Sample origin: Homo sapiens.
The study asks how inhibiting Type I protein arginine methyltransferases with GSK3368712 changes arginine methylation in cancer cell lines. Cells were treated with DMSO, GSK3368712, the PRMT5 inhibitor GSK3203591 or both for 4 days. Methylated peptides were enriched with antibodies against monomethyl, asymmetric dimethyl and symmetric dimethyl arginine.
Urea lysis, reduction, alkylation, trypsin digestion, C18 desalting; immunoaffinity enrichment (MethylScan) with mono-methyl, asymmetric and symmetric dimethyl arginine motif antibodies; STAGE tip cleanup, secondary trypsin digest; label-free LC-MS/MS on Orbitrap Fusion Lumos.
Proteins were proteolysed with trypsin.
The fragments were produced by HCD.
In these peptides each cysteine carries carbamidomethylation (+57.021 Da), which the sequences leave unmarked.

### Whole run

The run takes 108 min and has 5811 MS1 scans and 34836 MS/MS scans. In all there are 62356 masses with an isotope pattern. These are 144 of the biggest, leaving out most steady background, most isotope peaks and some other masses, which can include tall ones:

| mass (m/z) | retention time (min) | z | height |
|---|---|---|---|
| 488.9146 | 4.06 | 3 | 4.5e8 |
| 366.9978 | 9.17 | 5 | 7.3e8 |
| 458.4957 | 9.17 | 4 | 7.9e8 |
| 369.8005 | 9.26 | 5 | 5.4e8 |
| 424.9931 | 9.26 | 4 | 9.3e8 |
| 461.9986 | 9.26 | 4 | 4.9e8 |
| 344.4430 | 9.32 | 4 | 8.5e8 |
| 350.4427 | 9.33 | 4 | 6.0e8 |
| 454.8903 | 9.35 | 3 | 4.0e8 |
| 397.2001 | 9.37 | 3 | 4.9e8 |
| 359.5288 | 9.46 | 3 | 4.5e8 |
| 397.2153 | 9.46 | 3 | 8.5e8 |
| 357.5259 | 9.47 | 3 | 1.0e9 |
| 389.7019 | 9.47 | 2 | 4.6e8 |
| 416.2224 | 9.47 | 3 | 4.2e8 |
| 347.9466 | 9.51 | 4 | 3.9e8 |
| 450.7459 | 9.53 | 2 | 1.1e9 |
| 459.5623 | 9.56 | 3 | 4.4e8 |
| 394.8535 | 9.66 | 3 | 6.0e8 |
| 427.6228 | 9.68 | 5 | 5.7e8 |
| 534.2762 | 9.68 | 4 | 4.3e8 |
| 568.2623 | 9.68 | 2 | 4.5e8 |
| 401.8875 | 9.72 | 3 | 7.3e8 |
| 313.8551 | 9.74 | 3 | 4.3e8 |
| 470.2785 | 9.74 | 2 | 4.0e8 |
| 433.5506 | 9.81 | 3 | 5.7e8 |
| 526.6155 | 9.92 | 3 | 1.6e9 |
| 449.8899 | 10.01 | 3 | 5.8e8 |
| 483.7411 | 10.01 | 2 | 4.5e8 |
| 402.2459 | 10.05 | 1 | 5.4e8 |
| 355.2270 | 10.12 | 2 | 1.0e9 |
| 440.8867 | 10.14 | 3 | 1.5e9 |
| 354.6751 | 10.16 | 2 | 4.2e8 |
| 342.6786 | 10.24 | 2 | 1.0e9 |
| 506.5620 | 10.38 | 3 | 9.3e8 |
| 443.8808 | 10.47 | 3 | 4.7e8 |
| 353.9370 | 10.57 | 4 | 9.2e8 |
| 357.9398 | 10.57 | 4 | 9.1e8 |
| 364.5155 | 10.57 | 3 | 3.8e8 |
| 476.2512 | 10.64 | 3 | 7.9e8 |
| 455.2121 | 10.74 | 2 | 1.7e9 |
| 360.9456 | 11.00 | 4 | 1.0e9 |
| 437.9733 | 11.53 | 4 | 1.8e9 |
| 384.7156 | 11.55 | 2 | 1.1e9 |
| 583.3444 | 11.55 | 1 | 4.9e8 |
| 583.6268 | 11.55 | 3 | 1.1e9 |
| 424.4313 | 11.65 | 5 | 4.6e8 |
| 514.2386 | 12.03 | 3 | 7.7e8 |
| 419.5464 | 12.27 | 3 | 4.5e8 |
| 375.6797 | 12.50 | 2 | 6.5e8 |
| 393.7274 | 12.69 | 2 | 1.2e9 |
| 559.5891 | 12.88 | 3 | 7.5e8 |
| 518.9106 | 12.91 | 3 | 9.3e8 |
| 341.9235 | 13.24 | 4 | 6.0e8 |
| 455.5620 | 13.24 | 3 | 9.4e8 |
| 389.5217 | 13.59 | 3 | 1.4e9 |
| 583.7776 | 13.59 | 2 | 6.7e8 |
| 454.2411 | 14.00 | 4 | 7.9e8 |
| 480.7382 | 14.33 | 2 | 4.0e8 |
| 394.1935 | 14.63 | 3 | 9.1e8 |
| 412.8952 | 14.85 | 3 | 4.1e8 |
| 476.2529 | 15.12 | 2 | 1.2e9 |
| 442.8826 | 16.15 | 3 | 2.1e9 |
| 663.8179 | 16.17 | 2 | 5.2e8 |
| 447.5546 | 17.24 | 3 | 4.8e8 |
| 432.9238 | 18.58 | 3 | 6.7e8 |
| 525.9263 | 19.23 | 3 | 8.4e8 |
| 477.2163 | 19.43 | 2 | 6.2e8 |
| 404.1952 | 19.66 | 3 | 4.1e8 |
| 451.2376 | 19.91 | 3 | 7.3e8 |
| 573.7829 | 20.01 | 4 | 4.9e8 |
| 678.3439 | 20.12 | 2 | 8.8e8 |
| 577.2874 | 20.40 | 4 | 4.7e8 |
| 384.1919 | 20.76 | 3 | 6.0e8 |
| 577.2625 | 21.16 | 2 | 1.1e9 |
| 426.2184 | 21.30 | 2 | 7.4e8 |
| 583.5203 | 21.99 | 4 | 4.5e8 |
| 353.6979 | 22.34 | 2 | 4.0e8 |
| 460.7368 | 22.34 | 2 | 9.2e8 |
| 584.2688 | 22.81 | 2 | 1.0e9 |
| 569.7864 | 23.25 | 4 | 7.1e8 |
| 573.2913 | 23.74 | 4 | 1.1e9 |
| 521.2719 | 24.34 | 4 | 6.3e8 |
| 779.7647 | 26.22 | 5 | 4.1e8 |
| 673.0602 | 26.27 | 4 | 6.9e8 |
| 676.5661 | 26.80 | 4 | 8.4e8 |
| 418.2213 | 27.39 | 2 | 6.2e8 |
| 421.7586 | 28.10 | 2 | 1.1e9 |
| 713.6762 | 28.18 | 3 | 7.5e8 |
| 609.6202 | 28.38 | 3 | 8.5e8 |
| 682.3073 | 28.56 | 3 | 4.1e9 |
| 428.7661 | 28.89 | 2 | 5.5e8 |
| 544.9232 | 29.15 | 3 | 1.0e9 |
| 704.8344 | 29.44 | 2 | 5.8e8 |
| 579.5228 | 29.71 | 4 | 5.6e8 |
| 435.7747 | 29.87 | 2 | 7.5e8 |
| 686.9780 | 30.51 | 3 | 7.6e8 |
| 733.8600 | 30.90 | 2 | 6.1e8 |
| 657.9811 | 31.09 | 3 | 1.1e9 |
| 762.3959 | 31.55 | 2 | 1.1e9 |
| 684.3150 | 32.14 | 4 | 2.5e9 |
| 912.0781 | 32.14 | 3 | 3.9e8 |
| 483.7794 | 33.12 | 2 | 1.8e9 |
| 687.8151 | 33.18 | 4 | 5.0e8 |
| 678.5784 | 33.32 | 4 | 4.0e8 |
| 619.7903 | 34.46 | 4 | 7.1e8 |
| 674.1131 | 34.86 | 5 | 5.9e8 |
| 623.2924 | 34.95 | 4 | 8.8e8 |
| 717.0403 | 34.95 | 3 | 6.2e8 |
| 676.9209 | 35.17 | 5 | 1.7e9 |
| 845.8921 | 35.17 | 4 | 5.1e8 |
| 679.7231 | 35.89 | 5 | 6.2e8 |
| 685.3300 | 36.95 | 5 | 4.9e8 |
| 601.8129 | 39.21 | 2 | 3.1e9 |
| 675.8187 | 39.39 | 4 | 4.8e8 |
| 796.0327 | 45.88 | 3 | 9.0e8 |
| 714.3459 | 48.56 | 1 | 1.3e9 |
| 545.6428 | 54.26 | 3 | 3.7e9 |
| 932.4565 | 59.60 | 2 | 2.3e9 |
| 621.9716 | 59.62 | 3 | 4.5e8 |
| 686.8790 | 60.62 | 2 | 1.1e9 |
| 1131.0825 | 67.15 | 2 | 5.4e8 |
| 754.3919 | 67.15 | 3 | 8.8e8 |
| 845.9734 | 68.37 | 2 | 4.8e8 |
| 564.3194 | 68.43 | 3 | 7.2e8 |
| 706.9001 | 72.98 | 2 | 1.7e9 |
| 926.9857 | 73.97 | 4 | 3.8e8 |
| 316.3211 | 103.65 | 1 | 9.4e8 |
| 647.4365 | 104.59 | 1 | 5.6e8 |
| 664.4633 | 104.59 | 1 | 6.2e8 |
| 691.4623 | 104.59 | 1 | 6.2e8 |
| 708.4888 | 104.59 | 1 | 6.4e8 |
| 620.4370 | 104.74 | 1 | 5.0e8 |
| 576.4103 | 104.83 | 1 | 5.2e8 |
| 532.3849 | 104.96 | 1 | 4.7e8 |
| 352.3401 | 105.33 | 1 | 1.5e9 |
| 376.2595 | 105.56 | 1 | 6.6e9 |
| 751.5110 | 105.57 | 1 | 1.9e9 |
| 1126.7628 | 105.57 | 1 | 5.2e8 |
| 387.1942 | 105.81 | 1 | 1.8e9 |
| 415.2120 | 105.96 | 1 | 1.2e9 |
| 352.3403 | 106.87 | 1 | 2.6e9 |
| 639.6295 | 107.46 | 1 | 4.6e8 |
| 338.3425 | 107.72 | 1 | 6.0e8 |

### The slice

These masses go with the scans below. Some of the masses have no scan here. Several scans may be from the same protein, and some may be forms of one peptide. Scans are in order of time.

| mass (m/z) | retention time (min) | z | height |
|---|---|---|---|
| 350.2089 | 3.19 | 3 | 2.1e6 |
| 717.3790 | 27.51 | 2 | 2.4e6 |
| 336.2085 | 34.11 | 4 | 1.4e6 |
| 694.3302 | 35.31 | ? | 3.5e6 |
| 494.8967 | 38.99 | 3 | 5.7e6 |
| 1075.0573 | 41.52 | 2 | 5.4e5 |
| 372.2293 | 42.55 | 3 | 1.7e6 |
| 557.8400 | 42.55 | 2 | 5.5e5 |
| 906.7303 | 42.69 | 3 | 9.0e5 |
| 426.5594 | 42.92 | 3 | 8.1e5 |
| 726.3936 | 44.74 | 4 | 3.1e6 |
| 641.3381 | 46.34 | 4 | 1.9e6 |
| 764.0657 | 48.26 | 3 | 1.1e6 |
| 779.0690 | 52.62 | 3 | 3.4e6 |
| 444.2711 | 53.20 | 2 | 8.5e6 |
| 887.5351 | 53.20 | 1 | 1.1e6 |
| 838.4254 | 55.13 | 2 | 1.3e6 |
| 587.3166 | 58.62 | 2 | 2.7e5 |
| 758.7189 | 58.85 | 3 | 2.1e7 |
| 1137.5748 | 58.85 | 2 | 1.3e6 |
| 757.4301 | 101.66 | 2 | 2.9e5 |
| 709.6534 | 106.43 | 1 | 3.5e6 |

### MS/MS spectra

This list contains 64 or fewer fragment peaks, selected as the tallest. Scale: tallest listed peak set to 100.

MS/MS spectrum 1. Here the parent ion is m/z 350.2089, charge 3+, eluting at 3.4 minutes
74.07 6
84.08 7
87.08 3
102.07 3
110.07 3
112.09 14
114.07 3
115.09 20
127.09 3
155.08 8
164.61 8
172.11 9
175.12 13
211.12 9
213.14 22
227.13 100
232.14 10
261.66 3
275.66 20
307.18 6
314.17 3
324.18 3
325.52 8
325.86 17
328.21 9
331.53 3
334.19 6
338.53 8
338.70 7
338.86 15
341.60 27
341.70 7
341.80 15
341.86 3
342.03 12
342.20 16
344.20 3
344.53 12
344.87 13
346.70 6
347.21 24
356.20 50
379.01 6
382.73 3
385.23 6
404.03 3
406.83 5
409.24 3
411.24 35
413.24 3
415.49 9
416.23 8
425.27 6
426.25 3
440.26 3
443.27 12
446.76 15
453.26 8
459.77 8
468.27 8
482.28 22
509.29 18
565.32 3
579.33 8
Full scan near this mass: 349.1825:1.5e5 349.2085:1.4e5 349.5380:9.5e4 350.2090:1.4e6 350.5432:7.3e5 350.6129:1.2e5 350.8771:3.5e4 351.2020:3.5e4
Candidate sequences: no reliable match

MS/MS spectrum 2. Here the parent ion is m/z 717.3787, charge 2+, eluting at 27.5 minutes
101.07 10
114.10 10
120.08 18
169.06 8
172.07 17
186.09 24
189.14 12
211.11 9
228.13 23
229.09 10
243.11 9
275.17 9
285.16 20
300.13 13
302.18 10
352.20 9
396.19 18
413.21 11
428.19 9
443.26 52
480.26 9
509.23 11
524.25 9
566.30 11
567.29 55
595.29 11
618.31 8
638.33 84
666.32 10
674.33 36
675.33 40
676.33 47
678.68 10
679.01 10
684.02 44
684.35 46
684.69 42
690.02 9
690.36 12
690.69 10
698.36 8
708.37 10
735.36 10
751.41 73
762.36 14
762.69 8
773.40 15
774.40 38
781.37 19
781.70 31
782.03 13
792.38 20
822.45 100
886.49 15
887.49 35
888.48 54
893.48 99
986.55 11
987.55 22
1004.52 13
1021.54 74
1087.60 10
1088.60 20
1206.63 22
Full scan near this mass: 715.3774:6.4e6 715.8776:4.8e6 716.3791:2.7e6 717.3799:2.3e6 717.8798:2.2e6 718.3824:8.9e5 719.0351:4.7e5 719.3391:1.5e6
Candidate sequences:
1. LNGQQAALASQYR[Methyl] - 0.99
Matched peaks: 189.14 y1+; 352.20 y2+; 480.26 y3+; 567.29 y4+; 638.33 y5+; 751.41 y6+; 822.45 y7+; 893.48 y8+; 1021.54 y9+; 1206.63 y11+; 228.13 b2+; 285.16 b3+; 413.21 b4+; 1004.52 y9-NH3+; 566.30 y10-H2O++; 211.11 b2-NH3+; 396.19 b4-NH3+; 524.25 b5-NH3+; 666.32 b7-NH3+; 708.37 prec-H2O++; 172.07 int(NG); 186.09 int(GQ); 300.13 int(NGQ); 428.19 int(NGQQ); 101.07 immonium Q

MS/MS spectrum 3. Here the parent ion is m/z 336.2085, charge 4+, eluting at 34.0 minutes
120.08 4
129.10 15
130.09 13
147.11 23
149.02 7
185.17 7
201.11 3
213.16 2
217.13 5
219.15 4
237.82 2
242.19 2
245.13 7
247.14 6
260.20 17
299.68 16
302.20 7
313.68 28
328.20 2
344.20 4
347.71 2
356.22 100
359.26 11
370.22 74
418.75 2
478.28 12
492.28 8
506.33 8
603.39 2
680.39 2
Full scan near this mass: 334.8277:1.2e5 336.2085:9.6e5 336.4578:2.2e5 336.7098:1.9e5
Candidate sequences:
1. GRGR[Dimethyl]GGGLPFVIK - 0.40
2. GR[Dimethyl]GRGGGLPFVIK - 0.40
Same sequence; the site is what is uncertain.
Matched peaks (best match): 147.11 y1+; 260.20 y2+; 359.26 y3+; 506.33 y4+; 603.39 y5+; 302.20 y5++; 313.68 b7++; 370.22 b8++; 418.75 b9++; 492.28 b10++; 129.10 y1-H2O+; 130.09 y1-NH3+; 242.19 y2-H2O+; 185.17 int(VI-CO); 213.16 int(VI); 217.13 int(PF-CO); 219.15 int(FV-CO); 245.13 int(PF); 247.14 int(FV); 344.20 int(PFV); 120.08 immonium F

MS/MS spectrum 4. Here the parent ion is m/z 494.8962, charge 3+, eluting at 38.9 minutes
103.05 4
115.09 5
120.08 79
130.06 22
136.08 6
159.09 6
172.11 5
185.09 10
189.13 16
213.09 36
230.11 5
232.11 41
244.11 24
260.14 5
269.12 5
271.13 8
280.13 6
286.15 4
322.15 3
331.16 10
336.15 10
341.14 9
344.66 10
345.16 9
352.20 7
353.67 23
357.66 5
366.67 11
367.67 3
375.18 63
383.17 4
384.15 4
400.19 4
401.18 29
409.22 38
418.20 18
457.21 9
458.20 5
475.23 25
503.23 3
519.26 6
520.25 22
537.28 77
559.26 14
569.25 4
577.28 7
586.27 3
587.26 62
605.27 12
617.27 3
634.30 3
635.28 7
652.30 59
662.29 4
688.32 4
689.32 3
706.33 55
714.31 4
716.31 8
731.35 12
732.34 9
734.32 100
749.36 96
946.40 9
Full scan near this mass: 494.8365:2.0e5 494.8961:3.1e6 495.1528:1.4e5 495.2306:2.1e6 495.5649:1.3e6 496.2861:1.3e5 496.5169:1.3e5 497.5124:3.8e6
Candidate sequences:
1. ERDWFPDQGYR[Methyl] - 0.99
Matched peaks: 189.13 y1+; 352.20 y2+; 409.22 y3+; 537.28 y4+; 652.30 y5+; 749.36 y6+; 375.18 y6++; 286.15 b2+; 401.18 b3+; 587.26 b4+; 734.32 b5+; 367.67 b5++; 946.40 b7+; 172.11 y1-NH3+; 519.26 y4-H2O+; 520.25 y4-NH3+; 634.30 y5-H2O+; 635.28 y5-NH3+; 731.35 y6-H2O+; 366.67 y6-NH3++; 269.12 b2-NH3+; 383.17 b3-H2O+; 384.15 b3-NH3+; 569.25 b4-H2O+; 716.31 b5-H2O+; 559.26 a4+; 706.33 a5+; 185.09 int(PD-CO); 213.09 int(PD); 341.14 int(PDQ); 120.08 immonium F; 136.08 immonium Y; 159.09 immonium W

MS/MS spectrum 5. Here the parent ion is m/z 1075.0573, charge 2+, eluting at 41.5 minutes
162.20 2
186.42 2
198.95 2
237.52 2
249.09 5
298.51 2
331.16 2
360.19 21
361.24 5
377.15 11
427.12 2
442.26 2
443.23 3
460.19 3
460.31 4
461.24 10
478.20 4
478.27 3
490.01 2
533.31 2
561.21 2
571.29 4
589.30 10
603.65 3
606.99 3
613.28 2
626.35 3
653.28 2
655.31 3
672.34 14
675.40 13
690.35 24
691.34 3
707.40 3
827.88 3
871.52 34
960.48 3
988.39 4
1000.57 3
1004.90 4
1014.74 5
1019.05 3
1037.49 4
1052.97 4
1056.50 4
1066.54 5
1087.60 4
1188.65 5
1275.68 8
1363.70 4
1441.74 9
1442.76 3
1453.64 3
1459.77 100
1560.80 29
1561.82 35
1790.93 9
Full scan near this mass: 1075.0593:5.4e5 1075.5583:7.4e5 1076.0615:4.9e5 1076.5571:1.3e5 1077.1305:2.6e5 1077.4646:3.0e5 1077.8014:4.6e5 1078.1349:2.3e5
Candidate sequences: unidentified

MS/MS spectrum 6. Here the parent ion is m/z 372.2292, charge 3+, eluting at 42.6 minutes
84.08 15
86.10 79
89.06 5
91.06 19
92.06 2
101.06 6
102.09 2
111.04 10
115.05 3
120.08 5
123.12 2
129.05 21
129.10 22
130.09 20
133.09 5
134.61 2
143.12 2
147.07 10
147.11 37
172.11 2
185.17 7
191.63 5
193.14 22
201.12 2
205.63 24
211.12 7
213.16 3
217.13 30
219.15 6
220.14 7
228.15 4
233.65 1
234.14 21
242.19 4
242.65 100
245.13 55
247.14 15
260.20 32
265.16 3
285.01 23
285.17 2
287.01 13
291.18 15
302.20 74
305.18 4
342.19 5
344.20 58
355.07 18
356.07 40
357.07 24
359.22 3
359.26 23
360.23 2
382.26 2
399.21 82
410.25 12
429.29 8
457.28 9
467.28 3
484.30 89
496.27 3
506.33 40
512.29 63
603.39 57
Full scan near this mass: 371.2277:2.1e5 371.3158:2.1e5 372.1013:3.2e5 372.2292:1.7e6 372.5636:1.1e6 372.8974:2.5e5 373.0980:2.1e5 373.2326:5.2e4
Candidate sequences:
1. GR[Methyl]GGGLPFVIK - 0.99
Matched peaks: 147.11 y1+; 260.20 y2+; 359.26 y3+; 506.33 y4+; 603.39 y5+; 302.20 y5++; 228.15 b2+; 285.17 b3+; 342.19 b4+; 399.21 b5+; 512.29 b6+; 305.18 b7++; 129.10 y1-H2O+; 130.09 y1-NH3+; 242.19 y2-H2O+; 211.12 b2-NH3+; 484.30 a6+; 115.05 int(GG); 185.17 int(VI-CO); 213.16 int(VI); 217.13 int(PF-CO); 219.15 int(FV-CO); 245.13 int(PF); 247.14 int(FV); 344.20 int(PFV); 360.23 int(FVI); 457.28 int(LPFV); 84.08 immonium K-NH3; 86.10 immonium L/I; 120.08 immonium F

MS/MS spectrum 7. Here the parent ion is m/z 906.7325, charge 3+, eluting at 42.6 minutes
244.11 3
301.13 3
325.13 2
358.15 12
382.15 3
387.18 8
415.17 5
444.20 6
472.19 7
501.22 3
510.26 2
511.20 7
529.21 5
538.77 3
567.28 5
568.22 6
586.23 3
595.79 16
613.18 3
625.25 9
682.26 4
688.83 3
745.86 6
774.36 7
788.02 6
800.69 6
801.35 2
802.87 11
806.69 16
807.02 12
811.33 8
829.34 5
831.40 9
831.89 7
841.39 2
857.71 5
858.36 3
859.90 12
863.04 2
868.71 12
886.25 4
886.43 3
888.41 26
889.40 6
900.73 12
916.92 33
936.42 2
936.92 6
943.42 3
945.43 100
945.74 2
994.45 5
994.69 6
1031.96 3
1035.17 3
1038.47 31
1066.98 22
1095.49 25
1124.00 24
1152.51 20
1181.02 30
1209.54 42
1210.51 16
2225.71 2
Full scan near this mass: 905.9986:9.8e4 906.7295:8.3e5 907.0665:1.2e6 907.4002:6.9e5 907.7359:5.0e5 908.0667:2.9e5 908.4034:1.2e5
Candidate sequences:
1. GGWGGGGGGWGGGGGGGGGWGGGGGGGR[Methyl]GGFQGR - 0.90
2. GGWGGGGGGWGGGGGGGGGWGGGGGGGRGGFQGR[Methyl] - 0.10
Same sequence; the site is what is uncertain.
Matched peaks (best match): 510.26 y11++; 538.77 y12++; 567.28 y13++; 595.79 y14++; 688.83 y15++; 745.86 y17++; 774.36 y18++; 802.87 y19++; 859.90 y21++; 888.41 y22++; 916.92 y23++; 945.43 y24++; 1038.47 y25++; 1066.98 y26++; 1095.49 y27++; 1124.00 y28++; 1152.51 y29++; 1181.02 y30++; 1209.54 y31++; 806.69 y31+++; 868.71 y32+++; 301.13 b3+; 358.15 b4+; 415.17 b5+; 472.19 b6+; 529.21 b7+; 586.23 b8+; 829.34 b10+; 936.92 y24-NH3++; 511.20 b7-H2O+; 568.22 b8-H2O+; 625.25 b9-H2O+; 811.33 b10-H2O+; 387.18 a5+; 444.20 a6+; 501.22 a7+; 801.35 a10+; 900.73 prec-H2O+++; 244.11 int(GW)

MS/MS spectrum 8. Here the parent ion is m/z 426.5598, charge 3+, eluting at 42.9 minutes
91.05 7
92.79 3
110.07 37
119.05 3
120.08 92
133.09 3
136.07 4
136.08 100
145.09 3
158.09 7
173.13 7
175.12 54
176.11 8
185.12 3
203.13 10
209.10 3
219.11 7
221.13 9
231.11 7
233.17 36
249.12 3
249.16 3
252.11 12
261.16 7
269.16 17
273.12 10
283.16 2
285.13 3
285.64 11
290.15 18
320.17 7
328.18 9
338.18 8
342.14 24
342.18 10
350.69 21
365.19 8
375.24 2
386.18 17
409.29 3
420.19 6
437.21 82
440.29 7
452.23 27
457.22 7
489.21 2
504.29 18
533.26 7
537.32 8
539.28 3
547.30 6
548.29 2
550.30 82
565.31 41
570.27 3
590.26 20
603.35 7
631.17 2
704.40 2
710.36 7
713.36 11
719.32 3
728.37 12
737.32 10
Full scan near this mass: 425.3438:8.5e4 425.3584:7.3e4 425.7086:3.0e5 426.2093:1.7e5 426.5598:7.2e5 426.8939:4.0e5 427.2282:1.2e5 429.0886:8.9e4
Candidate sequences:
1. TVHNLYLFDR - 0.99
Matched peaks: 175.12 y1+; 290.15 y2+; 437.21 y3+; 219.11 y3++; 550.30 y4+; 713.36 y5+; 539.28 y8++; 338.18 b3+; 452.23 b4+; 565.31 b5+; 283.16 b5++; 728.37 b6+; 158.09 y1-NH3+; 273.12 y2-NH3+; 420.19 y3-NH3+; 320.17 b3-H2O+; 547.30 b5-H2O+; 710.36 b6-H2O+; 173.13 a2+; 537.32 a5+; 233.17 int(LF-CO); 252.11 int(HN); 261.16 int(LF); 365.19 int(HNL); 110.07 immonium H; 120.08 immonium F; 136.08 immonium Y

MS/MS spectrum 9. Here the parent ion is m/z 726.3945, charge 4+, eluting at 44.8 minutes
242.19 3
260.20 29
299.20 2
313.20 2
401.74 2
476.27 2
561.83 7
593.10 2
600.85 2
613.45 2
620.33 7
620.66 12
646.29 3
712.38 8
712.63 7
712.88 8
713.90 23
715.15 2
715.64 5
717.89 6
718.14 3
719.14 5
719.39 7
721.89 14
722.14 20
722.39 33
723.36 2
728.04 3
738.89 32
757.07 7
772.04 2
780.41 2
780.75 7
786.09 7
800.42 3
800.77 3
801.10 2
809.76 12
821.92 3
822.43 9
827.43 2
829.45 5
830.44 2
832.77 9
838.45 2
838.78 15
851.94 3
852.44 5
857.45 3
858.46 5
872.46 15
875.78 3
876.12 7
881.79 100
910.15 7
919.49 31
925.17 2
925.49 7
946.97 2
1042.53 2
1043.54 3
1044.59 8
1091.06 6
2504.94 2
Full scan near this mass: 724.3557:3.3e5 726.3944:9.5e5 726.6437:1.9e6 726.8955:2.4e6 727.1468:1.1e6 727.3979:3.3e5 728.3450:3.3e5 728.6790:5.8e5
Candidate sequences:
1. GLR[Dimethyl]GRGPPPSWASEPERPSILSASELK - 0.45
2. GLRGR[Dimethyl]GPPPSWASEPERPSILSASELK - 0.45
Same sequence; the site is what is uncertain.
Matched peaks (best match): 260.20 y2+; 476.27 y4+; 1044.59 y10+; 600.85 y11++; 713.90 y13++; 821.92 y15++; 857.45 y16++; 1042.53 y19++; 1091.06 y20++; 313.20 b6++; 738.89 b14++; 851.94 b16++; 620.33 b17+++; 719.39 b20+++; 757.07 b21+++; 786.09 b22+++; 809.76 b23+++; 838.78 b24+++; 881.79 b25+++; 919.49 b26+++; 242.19 y2-H2O+; 401.74 b8-NH3++; 721.89 prec-H2O++++; 722.14 prec-NH3++++; 620.66 b17+++ iso1; 722.39 prec-NH3++++ iso1; 852.44 b16++ iso1

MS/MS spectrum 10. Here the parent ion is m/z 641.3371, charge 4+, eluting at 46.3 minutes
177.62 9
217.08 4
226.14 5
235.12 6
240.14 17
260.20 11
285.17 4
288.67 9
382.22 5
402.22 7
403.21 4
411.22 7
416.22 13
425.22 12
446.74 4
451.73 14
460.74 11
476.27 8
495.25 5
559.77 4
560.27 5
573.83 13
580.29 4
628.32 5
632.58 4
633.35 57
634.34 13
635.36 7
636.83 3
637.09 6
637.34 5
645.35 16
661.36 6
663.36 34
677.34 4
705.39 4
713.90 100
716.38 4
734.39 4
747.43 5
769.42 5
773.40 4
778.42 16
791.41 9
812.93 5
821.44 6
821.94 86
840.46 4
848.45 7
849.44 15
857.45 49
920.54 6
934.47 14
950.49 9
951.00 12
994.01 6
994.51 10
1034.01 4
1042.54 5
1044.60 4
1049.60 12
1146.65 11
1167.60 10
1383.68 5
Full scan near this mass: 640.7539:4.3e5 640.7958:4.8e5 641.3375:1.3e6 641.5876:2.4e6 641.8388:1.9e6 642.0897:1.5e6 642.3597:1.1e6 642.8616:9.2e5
Candidate sequences:
1. GR[Methyl]GPPPSWASEPERPSILSASELK - 0.99
Matched peaks: 260.20 y2+; 476.27 y4+; 634.34 y6+; 747.43 y7+; 1044.60 y10+; 713.90 y13++; 778.42 y14++; 821.94 y15++; 857.45 y16++; 950.49 y17++; 994.01 y18++; 1042.54 y19++; 285.17 b3+; 382.22 b4+; 240.14 b5++; 288.67 b6++; 663.36 b7+; 849.44 b8+; 425.22 b8++; 460.74 b9++; 705.39 y13-NH3++; 769.42 y14-H2O++; 812.93 y15-H2O++; 848.45 y16-H2O++; 1034.01 y19-NH3++; 645.35 b7-H2O+; 416.22 b8-H2O++; 451.73 b9-H2O++; 495.25 b10-H2O++; 559.77 b11-H2O++; 821.44 a8+; 636.83 prec-H2O++++; 637.09 prec-NH3++++; 217.08 int(SE); 560.27 b11-H2O++ iso1; 637.34 prec-NH3++++ iso1; 951.00 y17++ iso1; 994.51 y18++ iso1

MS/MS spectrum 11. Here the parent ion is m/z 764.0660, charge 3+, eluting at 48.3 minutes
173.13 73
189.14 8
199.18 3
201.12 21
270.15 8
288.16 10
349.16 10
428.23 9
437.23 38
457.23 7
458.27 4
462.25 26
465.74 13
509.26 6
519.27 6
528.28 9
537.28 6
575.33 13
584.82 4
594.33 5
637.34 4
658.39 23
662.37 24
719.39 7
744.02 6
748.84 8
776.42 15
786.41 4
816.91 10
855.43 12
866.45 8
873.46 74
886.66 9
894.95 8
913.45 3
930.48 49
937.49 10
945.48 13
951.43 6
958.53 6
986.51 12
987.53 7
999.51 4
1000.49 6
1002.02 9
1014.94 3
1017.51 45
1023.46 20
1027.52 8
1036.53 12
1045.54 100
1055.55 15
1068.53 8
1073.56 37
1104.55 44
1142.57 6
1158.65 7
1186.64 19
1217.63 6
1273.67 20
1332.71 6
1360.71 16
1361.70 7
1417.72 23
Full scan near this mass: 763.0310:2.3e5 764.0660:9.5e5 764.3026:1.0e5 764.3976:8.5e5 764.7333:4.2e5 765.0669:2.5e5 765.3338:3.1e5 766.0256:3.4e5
Candidate sequences:
1. SISLTRPGSSSLSSGPNSILCR[Methyl] - 0.99
Matched peaks: 189.14 y1+; 349.16 y2+; 462.25 y3+; 575.33 y4+; 662.37 y5+; 776.42 y6+; 873.46 y7+; 437.23 y7++; 930.48 y8+; 465.74 y8++; 1017.51 y9+; 509.26 y9++; 1104.55 y10+; 1217.63 y11+; 816.91 y16++; 894.95 y17++; 945.48 y18++; 1002.02 y19++; 1045.54 y20++; 201.12 b2+; 288.16 b3+; 658.39 b6+; 986.51 b10+; 1073.56 b11+; 537.28 b11++; 1186.64 b12+; 1273.67 b13+; 637.34 b13++; 1360.71 b14+; 1417.72 b15+; 428.23 y7-H2O++; 913.45 y8-NH3+; 457.23 y8-NH3++; 999.51 y9-H2O+; 1000.49 y9-NH3+; 1036.53 y20-H2O++; 270.15 b3-H2O+; 1055.55 b11-H2O+; 528.28 b11-H2O++; 584.82 b12-H2O++; 173.13 a2+; 958.53 a10+; 1158.65 a12+; 1332.71 a14+; 458.27 int(SLTR)

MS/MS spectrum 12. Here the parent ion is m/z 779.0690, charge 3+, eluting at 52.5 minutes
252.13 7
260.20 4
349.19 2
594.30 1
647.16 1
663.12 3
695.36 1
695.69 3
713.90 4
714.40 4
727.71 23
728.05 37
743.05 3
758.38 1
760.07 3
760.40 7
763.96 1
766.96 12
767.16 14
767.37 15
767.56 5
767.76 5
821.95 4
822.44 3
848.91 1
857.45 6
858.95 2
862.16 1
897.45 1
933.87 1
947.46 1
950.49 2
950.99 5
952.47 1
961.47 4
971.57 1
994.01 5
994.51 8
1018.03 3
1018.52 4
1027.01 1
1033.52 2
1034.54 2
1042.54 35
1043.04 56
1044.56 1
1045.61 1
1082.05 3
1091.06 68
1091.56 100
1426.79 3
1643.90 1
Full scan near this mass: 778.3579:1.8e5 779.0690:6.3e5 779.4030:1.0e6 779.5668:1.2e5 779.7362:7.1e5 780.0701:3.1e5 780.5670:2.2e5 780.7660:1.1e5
Against scan 10, the neutral mass is about 227.13 Da lighter. Shared peaks include that scan's y2+, y13++, y15++, y16++, y17++, y18++ and y19++.
Candidate sequences:
1. GPPPSWASEPERPSILSASELK - 0.90
Matched peaks: 260.20 y2+; 1426.79 y13+; 713.90 y13++; 821.95 y15++; 857.45 y16++; 950.49 y17++; 994.01 y18++; 1042.54 y19++; 695.36 y19+++; 1091.06 y20++; 727.71 y20+++; 760.07 y21+++; 252.13 b3+; 349.19 b4+; 1033.52 y19-H2O++; 1082.05 y20-H2O++; 695.69 y19+++ iso1; 714.40 y13++ iso1; 728.05 y20+++ iso1; 760.40 y21+++ iso1; 950.99 y17++ iso1; 994.51 y18++ iso1; 1043.04 y19++ iso1; 1091.56 y20++ iso1

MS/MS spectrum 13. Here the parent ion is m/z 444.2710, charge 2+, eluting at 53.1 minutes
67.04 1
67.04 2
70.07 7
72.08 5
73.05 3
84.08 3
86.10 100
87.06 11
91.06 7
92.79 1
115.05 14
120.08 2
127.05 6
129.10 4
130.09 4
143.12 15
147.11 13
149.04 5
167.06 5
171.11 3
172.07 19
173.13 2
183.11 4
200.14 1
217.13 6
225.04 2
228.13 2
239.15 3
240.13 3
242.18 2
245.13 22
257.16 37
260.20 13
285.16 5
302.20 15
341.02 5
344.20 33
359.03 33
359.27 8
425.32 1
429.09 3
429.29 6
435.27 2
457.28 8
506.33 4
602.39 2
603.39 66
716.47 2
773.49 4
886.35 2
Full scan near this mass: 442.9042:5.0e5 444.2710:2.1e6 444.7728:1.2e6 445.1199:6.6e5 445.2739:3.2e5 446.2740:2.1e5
Against scan 6, the neutral mass is about 227.14 Da lighter. Shared peaks include scan 6's y1+, y2+, y3+, y4+, y5+ and y5++. Moved by the same mass: that scan's b4+ to 115.05 (b2+ here), b5+ to 172.07 (b3+ here), b6+ to 285.16 (b4+ here).
Candidate sequences:
1. GGGLPFVIK - 0.99
Matched peaks: 147.11 y1+; 260.20 y2+; 359.27 y3+; 506.33 y4+; 603.39 y5+; 302.20 y5++; 716.47 y6+; 773.49 y7+; 115.05 b2+; 172.07 b3+; 285.16 b4+; 129.10 y1-H2O+; 130.09 y1-NH3+; 242.18 y2-H2O+; 87.06 a2+; 257.16 a4+; 435.27 prec-H2O++; 143.12 int(GL-CO); 171.11 int(GL); 217.13 int(PF-CO); 228.13 int(GGL); 245.13 int(PF); 344.20 int(PFV); 457.28 int(LPFV); 70.07 immonium P; 72.08 immonium V; 84.08 immonium K-NH3; 86.10 immonium L/I; 120.08 immonium F

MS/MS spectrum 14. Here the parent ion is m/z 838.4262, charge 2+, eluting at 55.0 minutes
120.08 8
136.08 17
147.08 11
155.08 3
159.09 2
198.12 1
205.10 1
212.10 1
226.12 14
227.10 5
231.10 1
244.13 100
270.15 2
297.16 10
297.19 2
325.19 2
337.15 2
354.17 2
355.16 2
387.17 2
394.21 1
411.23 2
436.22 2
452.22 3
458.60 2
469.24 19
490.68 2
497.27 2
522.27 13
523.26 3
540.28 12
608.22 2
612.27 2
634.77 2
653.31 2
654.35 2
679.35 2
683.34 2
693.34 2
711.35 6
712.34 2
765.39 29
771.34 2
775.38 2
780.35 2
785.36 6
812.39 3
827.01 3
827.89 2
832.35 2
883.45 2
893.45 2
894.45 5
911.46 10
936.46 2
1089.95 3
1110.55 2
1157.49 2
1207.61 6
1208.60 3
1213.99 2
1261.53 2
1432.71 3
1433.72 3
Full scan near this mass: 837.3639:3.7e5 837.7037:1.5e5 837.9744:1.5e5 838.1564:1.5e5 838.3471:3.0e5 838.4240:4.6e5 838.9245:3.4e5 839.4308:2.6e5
Candidate sequences:
1. WAEGPAVSLPQAPQPQ - 0.99
Matched peaks: 147.08 y1+; 244.13 y2+; 469.24 y4+; 540.28 y5+; 765.39 y7+; 387.17 b3+; 711.35 b7+; 911.46 b9+; 1207.61 b12+; 226.12 y2-H2O+; 227.10 y2-NH3+; 354.17 y3-H2O+; 355.16 y3-NH3+; 452.22 y4-NH3+; 693.34 b7-H2O+; 893.45 b9-H2O+; 155.08 int(GP); 297.16 int(PQA); 325.19 int(GPAV); 394.21 int(PQAP); 522.27 int(PQAPQ); 159.09 immonium W

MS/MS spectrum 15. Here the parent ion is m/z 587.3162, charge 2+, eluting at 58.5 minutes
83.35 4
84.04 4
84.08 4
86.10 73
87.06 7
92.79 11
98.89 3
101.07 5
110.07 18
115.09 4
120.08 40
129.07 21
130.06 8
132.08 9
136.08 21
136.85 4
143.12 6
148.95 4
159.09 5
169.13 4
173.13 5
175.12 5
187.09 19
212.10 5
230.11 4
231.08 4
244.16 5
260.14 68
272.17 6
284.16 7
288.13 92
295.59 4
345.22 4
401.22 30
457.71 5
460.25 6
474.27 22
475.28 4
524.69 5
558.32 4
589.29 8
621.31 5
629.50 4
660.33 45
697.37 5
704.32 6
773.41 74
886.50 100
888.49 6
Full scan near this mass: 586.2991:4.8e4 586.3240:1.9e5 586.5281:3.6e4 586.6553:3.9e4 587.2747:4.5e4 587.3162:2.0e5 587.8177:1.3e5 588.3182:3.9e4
Candidate sequences:
1. TWLLADEGLR - 0.99
Matched peaks: 175.12 y1+; 345.22 y3+; 474.27 y4+; 589.29 y5+; 660.33 y6+; 773.41 y7+; 886.50 y8+; 288.13 b2+; 401.22 b3+; 260.14 a2+; 84.04 immonium E-H2O; 86.10 immonium L/I; 159.09 immonium W

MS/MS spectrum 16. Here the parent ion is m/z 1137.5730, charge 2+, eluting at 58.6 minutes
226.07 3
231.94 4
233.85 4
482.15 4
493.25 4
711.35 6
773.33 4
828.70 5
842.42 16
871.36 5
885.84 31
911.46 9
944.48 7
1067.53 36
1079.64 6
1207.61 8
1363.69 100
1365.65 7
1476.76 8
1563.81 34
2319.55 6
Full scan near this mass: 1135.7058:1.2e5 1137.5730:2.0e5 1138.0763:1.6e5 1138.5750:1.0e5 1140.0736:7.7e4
Relative to scan 14, this peptide measures about 598.29 Da heavier. Shared peaks include scan 14's b7+, b9+ and b12+. Shifted by that mass: scan 14's y2+ to 842.42 (y8+ here), y4+ to 1067.53 (y10+ here), y7+ to 1363.69 (y13+ here).
Candidate sequences:
1. WAEGPAVSLPQAPQPQAGGWGR[Methyl] - 0.90
Matched peaks: 842.42 y8+; 1067.53 y10+; 1363.69 y13+; 1476.76 y14+; 1563.81 y15+; 944.48 y19++; 711.35 b7+; 911.46 b9+; 1207.61 b12+

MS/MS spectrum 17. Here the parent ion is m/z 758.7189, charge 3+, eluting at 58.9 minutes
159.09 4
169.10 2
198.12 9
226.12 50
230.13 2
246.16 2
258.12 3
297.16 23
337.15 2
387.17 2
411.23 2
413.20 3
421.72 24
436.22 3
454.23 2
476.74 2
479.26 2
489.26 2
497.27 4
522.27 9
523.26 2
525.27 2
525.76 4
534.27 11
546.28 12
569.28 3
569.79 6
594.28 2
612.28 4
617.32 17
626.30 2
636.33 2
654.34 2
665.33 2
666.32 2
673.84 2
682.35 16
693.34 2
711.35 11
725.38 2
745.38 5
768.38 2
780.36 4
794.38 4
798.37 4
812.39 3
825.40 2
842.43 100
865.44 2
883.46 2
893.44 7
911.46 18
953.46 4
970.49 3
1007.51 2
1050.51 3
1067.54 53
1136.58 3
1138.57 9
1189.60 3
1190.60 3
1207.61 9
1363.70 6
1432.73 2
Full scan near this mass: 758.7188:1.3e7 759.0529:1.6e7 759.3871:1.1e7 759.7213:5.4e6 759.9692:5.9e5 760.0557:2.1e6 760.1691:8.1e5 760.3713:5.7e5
Same neutral mass as scan 16, at another charge and at about the same time. Recurring here: scan 16's b7+, b9+, b12+, y8+ and y10+.
Candidate sequences:
1. WAEGPAVSLPQAPQPQAGGWGR[Methyl] - 0.99
Matched peaks: 246.16 y2+; 489.26 y4+; 546.28 y5+; 617.32 y6+; 745.38 y7+; 842.43 y8+; 421.72 y8++; 970.49 y9+; 1067.54 y10+; 534.27 y10++; 1138.57 y11+; 569.79 y11++; 682.35 y13++; 258.12 b2+; 387.17 b3+; 612.28 b6+; 711.35 b7+; 798.37 b8+; 911.46 b9+; 1136.58 b11+; 1207.61 b12+; 1432.73 b14+; 825.40 y8-NH3+; 413.20 y8-NH3++; 953.46 y9-NH3+; 1050.51 y10-NH3+; 525.76 y10-NH3++; 673.84 y13-NH3++; 693.34 b7-H2O+; 780.36 b8-H2O+; 893.44 b9-H2O+; 1189.60 b12-H2O+; 230.13 a2+; 883.46 a9+; 169.10 int(PA); 198.12 int(PQ-CO); 226.12 int(PQ); 297.16 int(PQA); 522.27 int(PQAPQ); 159.09 immonium W; 1190.60 b12-H2O+ iso1

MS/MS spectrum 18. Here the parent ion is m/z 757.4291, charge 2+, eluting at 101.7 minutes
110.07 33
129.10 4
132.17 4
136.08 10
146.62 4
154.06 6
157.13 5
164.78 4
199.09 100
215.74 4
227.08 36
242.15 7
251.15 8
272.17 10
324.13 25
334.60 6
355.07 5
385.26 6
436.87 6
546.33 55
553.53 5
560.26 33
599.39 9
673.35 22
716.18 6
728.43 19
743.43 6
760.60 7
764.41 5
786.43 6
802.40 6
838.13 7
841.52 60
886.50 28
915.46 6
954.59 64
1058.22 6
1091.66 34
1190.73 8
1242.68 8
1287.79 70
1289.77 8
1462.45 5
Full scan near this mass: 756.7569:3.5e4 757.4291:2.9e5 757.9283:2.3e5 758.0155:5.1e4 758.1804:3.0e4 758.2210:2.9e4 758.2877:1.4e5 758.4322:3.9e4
Candidate sequences:
1. K[Methyl]IGTNLSLIQCPR - 0.50
Matched peaks: 272.17 y2+; 560.26 y4+; 673.35 y5+; 786.43 y6+; 728.43 b7+; 841.52 b8+; 954.59 b9+; 1242.68 b11+

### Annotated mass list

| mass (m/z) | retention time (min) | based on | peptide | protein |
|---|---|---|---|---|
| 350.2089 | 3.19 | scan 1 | unknown | - |
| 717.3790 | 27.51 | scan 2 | LNGQQAALASQYR[Methyl] | PRRC2C |
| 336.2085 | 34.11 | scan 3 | GRGR[Dimethyl]GGGLPFVIK (site uncertain) | KMT2B |
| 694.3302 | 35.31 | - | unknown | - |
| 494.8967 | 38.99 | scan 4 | ERDWFPDQGYR[Methyl] | PRRC2C |
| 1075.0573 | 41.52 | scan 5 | unknown | - |
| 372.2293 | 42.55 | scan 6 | GR[Methyl]GGGLPFVIK | KMT2B |
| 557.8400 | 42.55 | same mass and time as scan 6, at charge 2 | GR[Methyl]GGGLPFVIK | KMT2B |
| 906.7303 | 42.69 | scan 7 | GGWGGGGGGWGGGGGGGGGWGGGGGGGR[Methyl]GGFQGR (site uncertain) | FAM98B |
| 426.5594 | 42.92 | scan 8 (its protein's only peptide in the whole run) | TVHNLYLFDR | TRAPPC1 (rests on one peptide) |
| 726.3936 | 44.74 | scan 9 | GLR[Dimethyl]GRGPPPSWASEPERPSILSASELK (site uncertain) | PRRC2C |
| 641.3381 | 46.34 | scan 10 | GR[Methyl]GPPPSWASEPERPSILSASELK | PRRC2C |
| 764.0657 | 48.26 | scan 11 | SISLTRPGSSSLSSGPNSILCR[Methyl] | PLEKHA2 |
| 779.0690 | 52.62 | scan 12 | GPPPSWASEPERPSILSASELK | PRRC2C |
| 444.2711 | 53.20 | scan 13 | GGGLPFVIK | KMT2B |
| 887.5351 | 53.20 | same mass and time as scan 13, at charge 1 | GGGLPFVIK | KMT2B |
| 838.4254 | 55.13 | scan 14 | WAEGPAVSLPQAPQPQ | DENND11 |
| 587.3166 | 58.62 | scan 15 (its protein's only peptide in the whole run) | TWLLADEGLR | RPAP1 (rests on one peptide) |
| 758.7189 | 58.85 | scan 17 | WAEGPAVSLPQAPQPQAGGWGR[Methyl] | DENND11 |
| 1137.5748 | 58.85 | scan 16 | WAEGPAVSLPQAPQPQAGGWGR[Methyl] | DENND11 |
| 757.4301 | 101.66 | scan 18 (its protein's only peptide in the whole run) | K[Methyl]IGTNLSLIQCPR (only a guess) | MTFR1, if the peptide is right (rests on one peptide) |
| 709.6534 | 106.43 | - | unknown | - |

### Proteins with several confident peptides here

- Scans 2, 4, 9, 10 and 12: 5 peptides of Protein PRRC2C (PRRC2C, Q9Y520). These scans cover residues 230-242, 277-303 and 1176-1186 of its 2896 residues.
- Scans 3, 6 and 13: 3 peptides of Histone-lysine N-methyltransferase 2B (KMT2B, Q9UMN6). These scans cover residues 294-306 of its 2715 residues.
- Scans 14, 16 and 17: 2 peptides of DENN domain-containing protein 11 (DENND11, A4D1U4). These scans cover residues 13-34 of its 455 residues.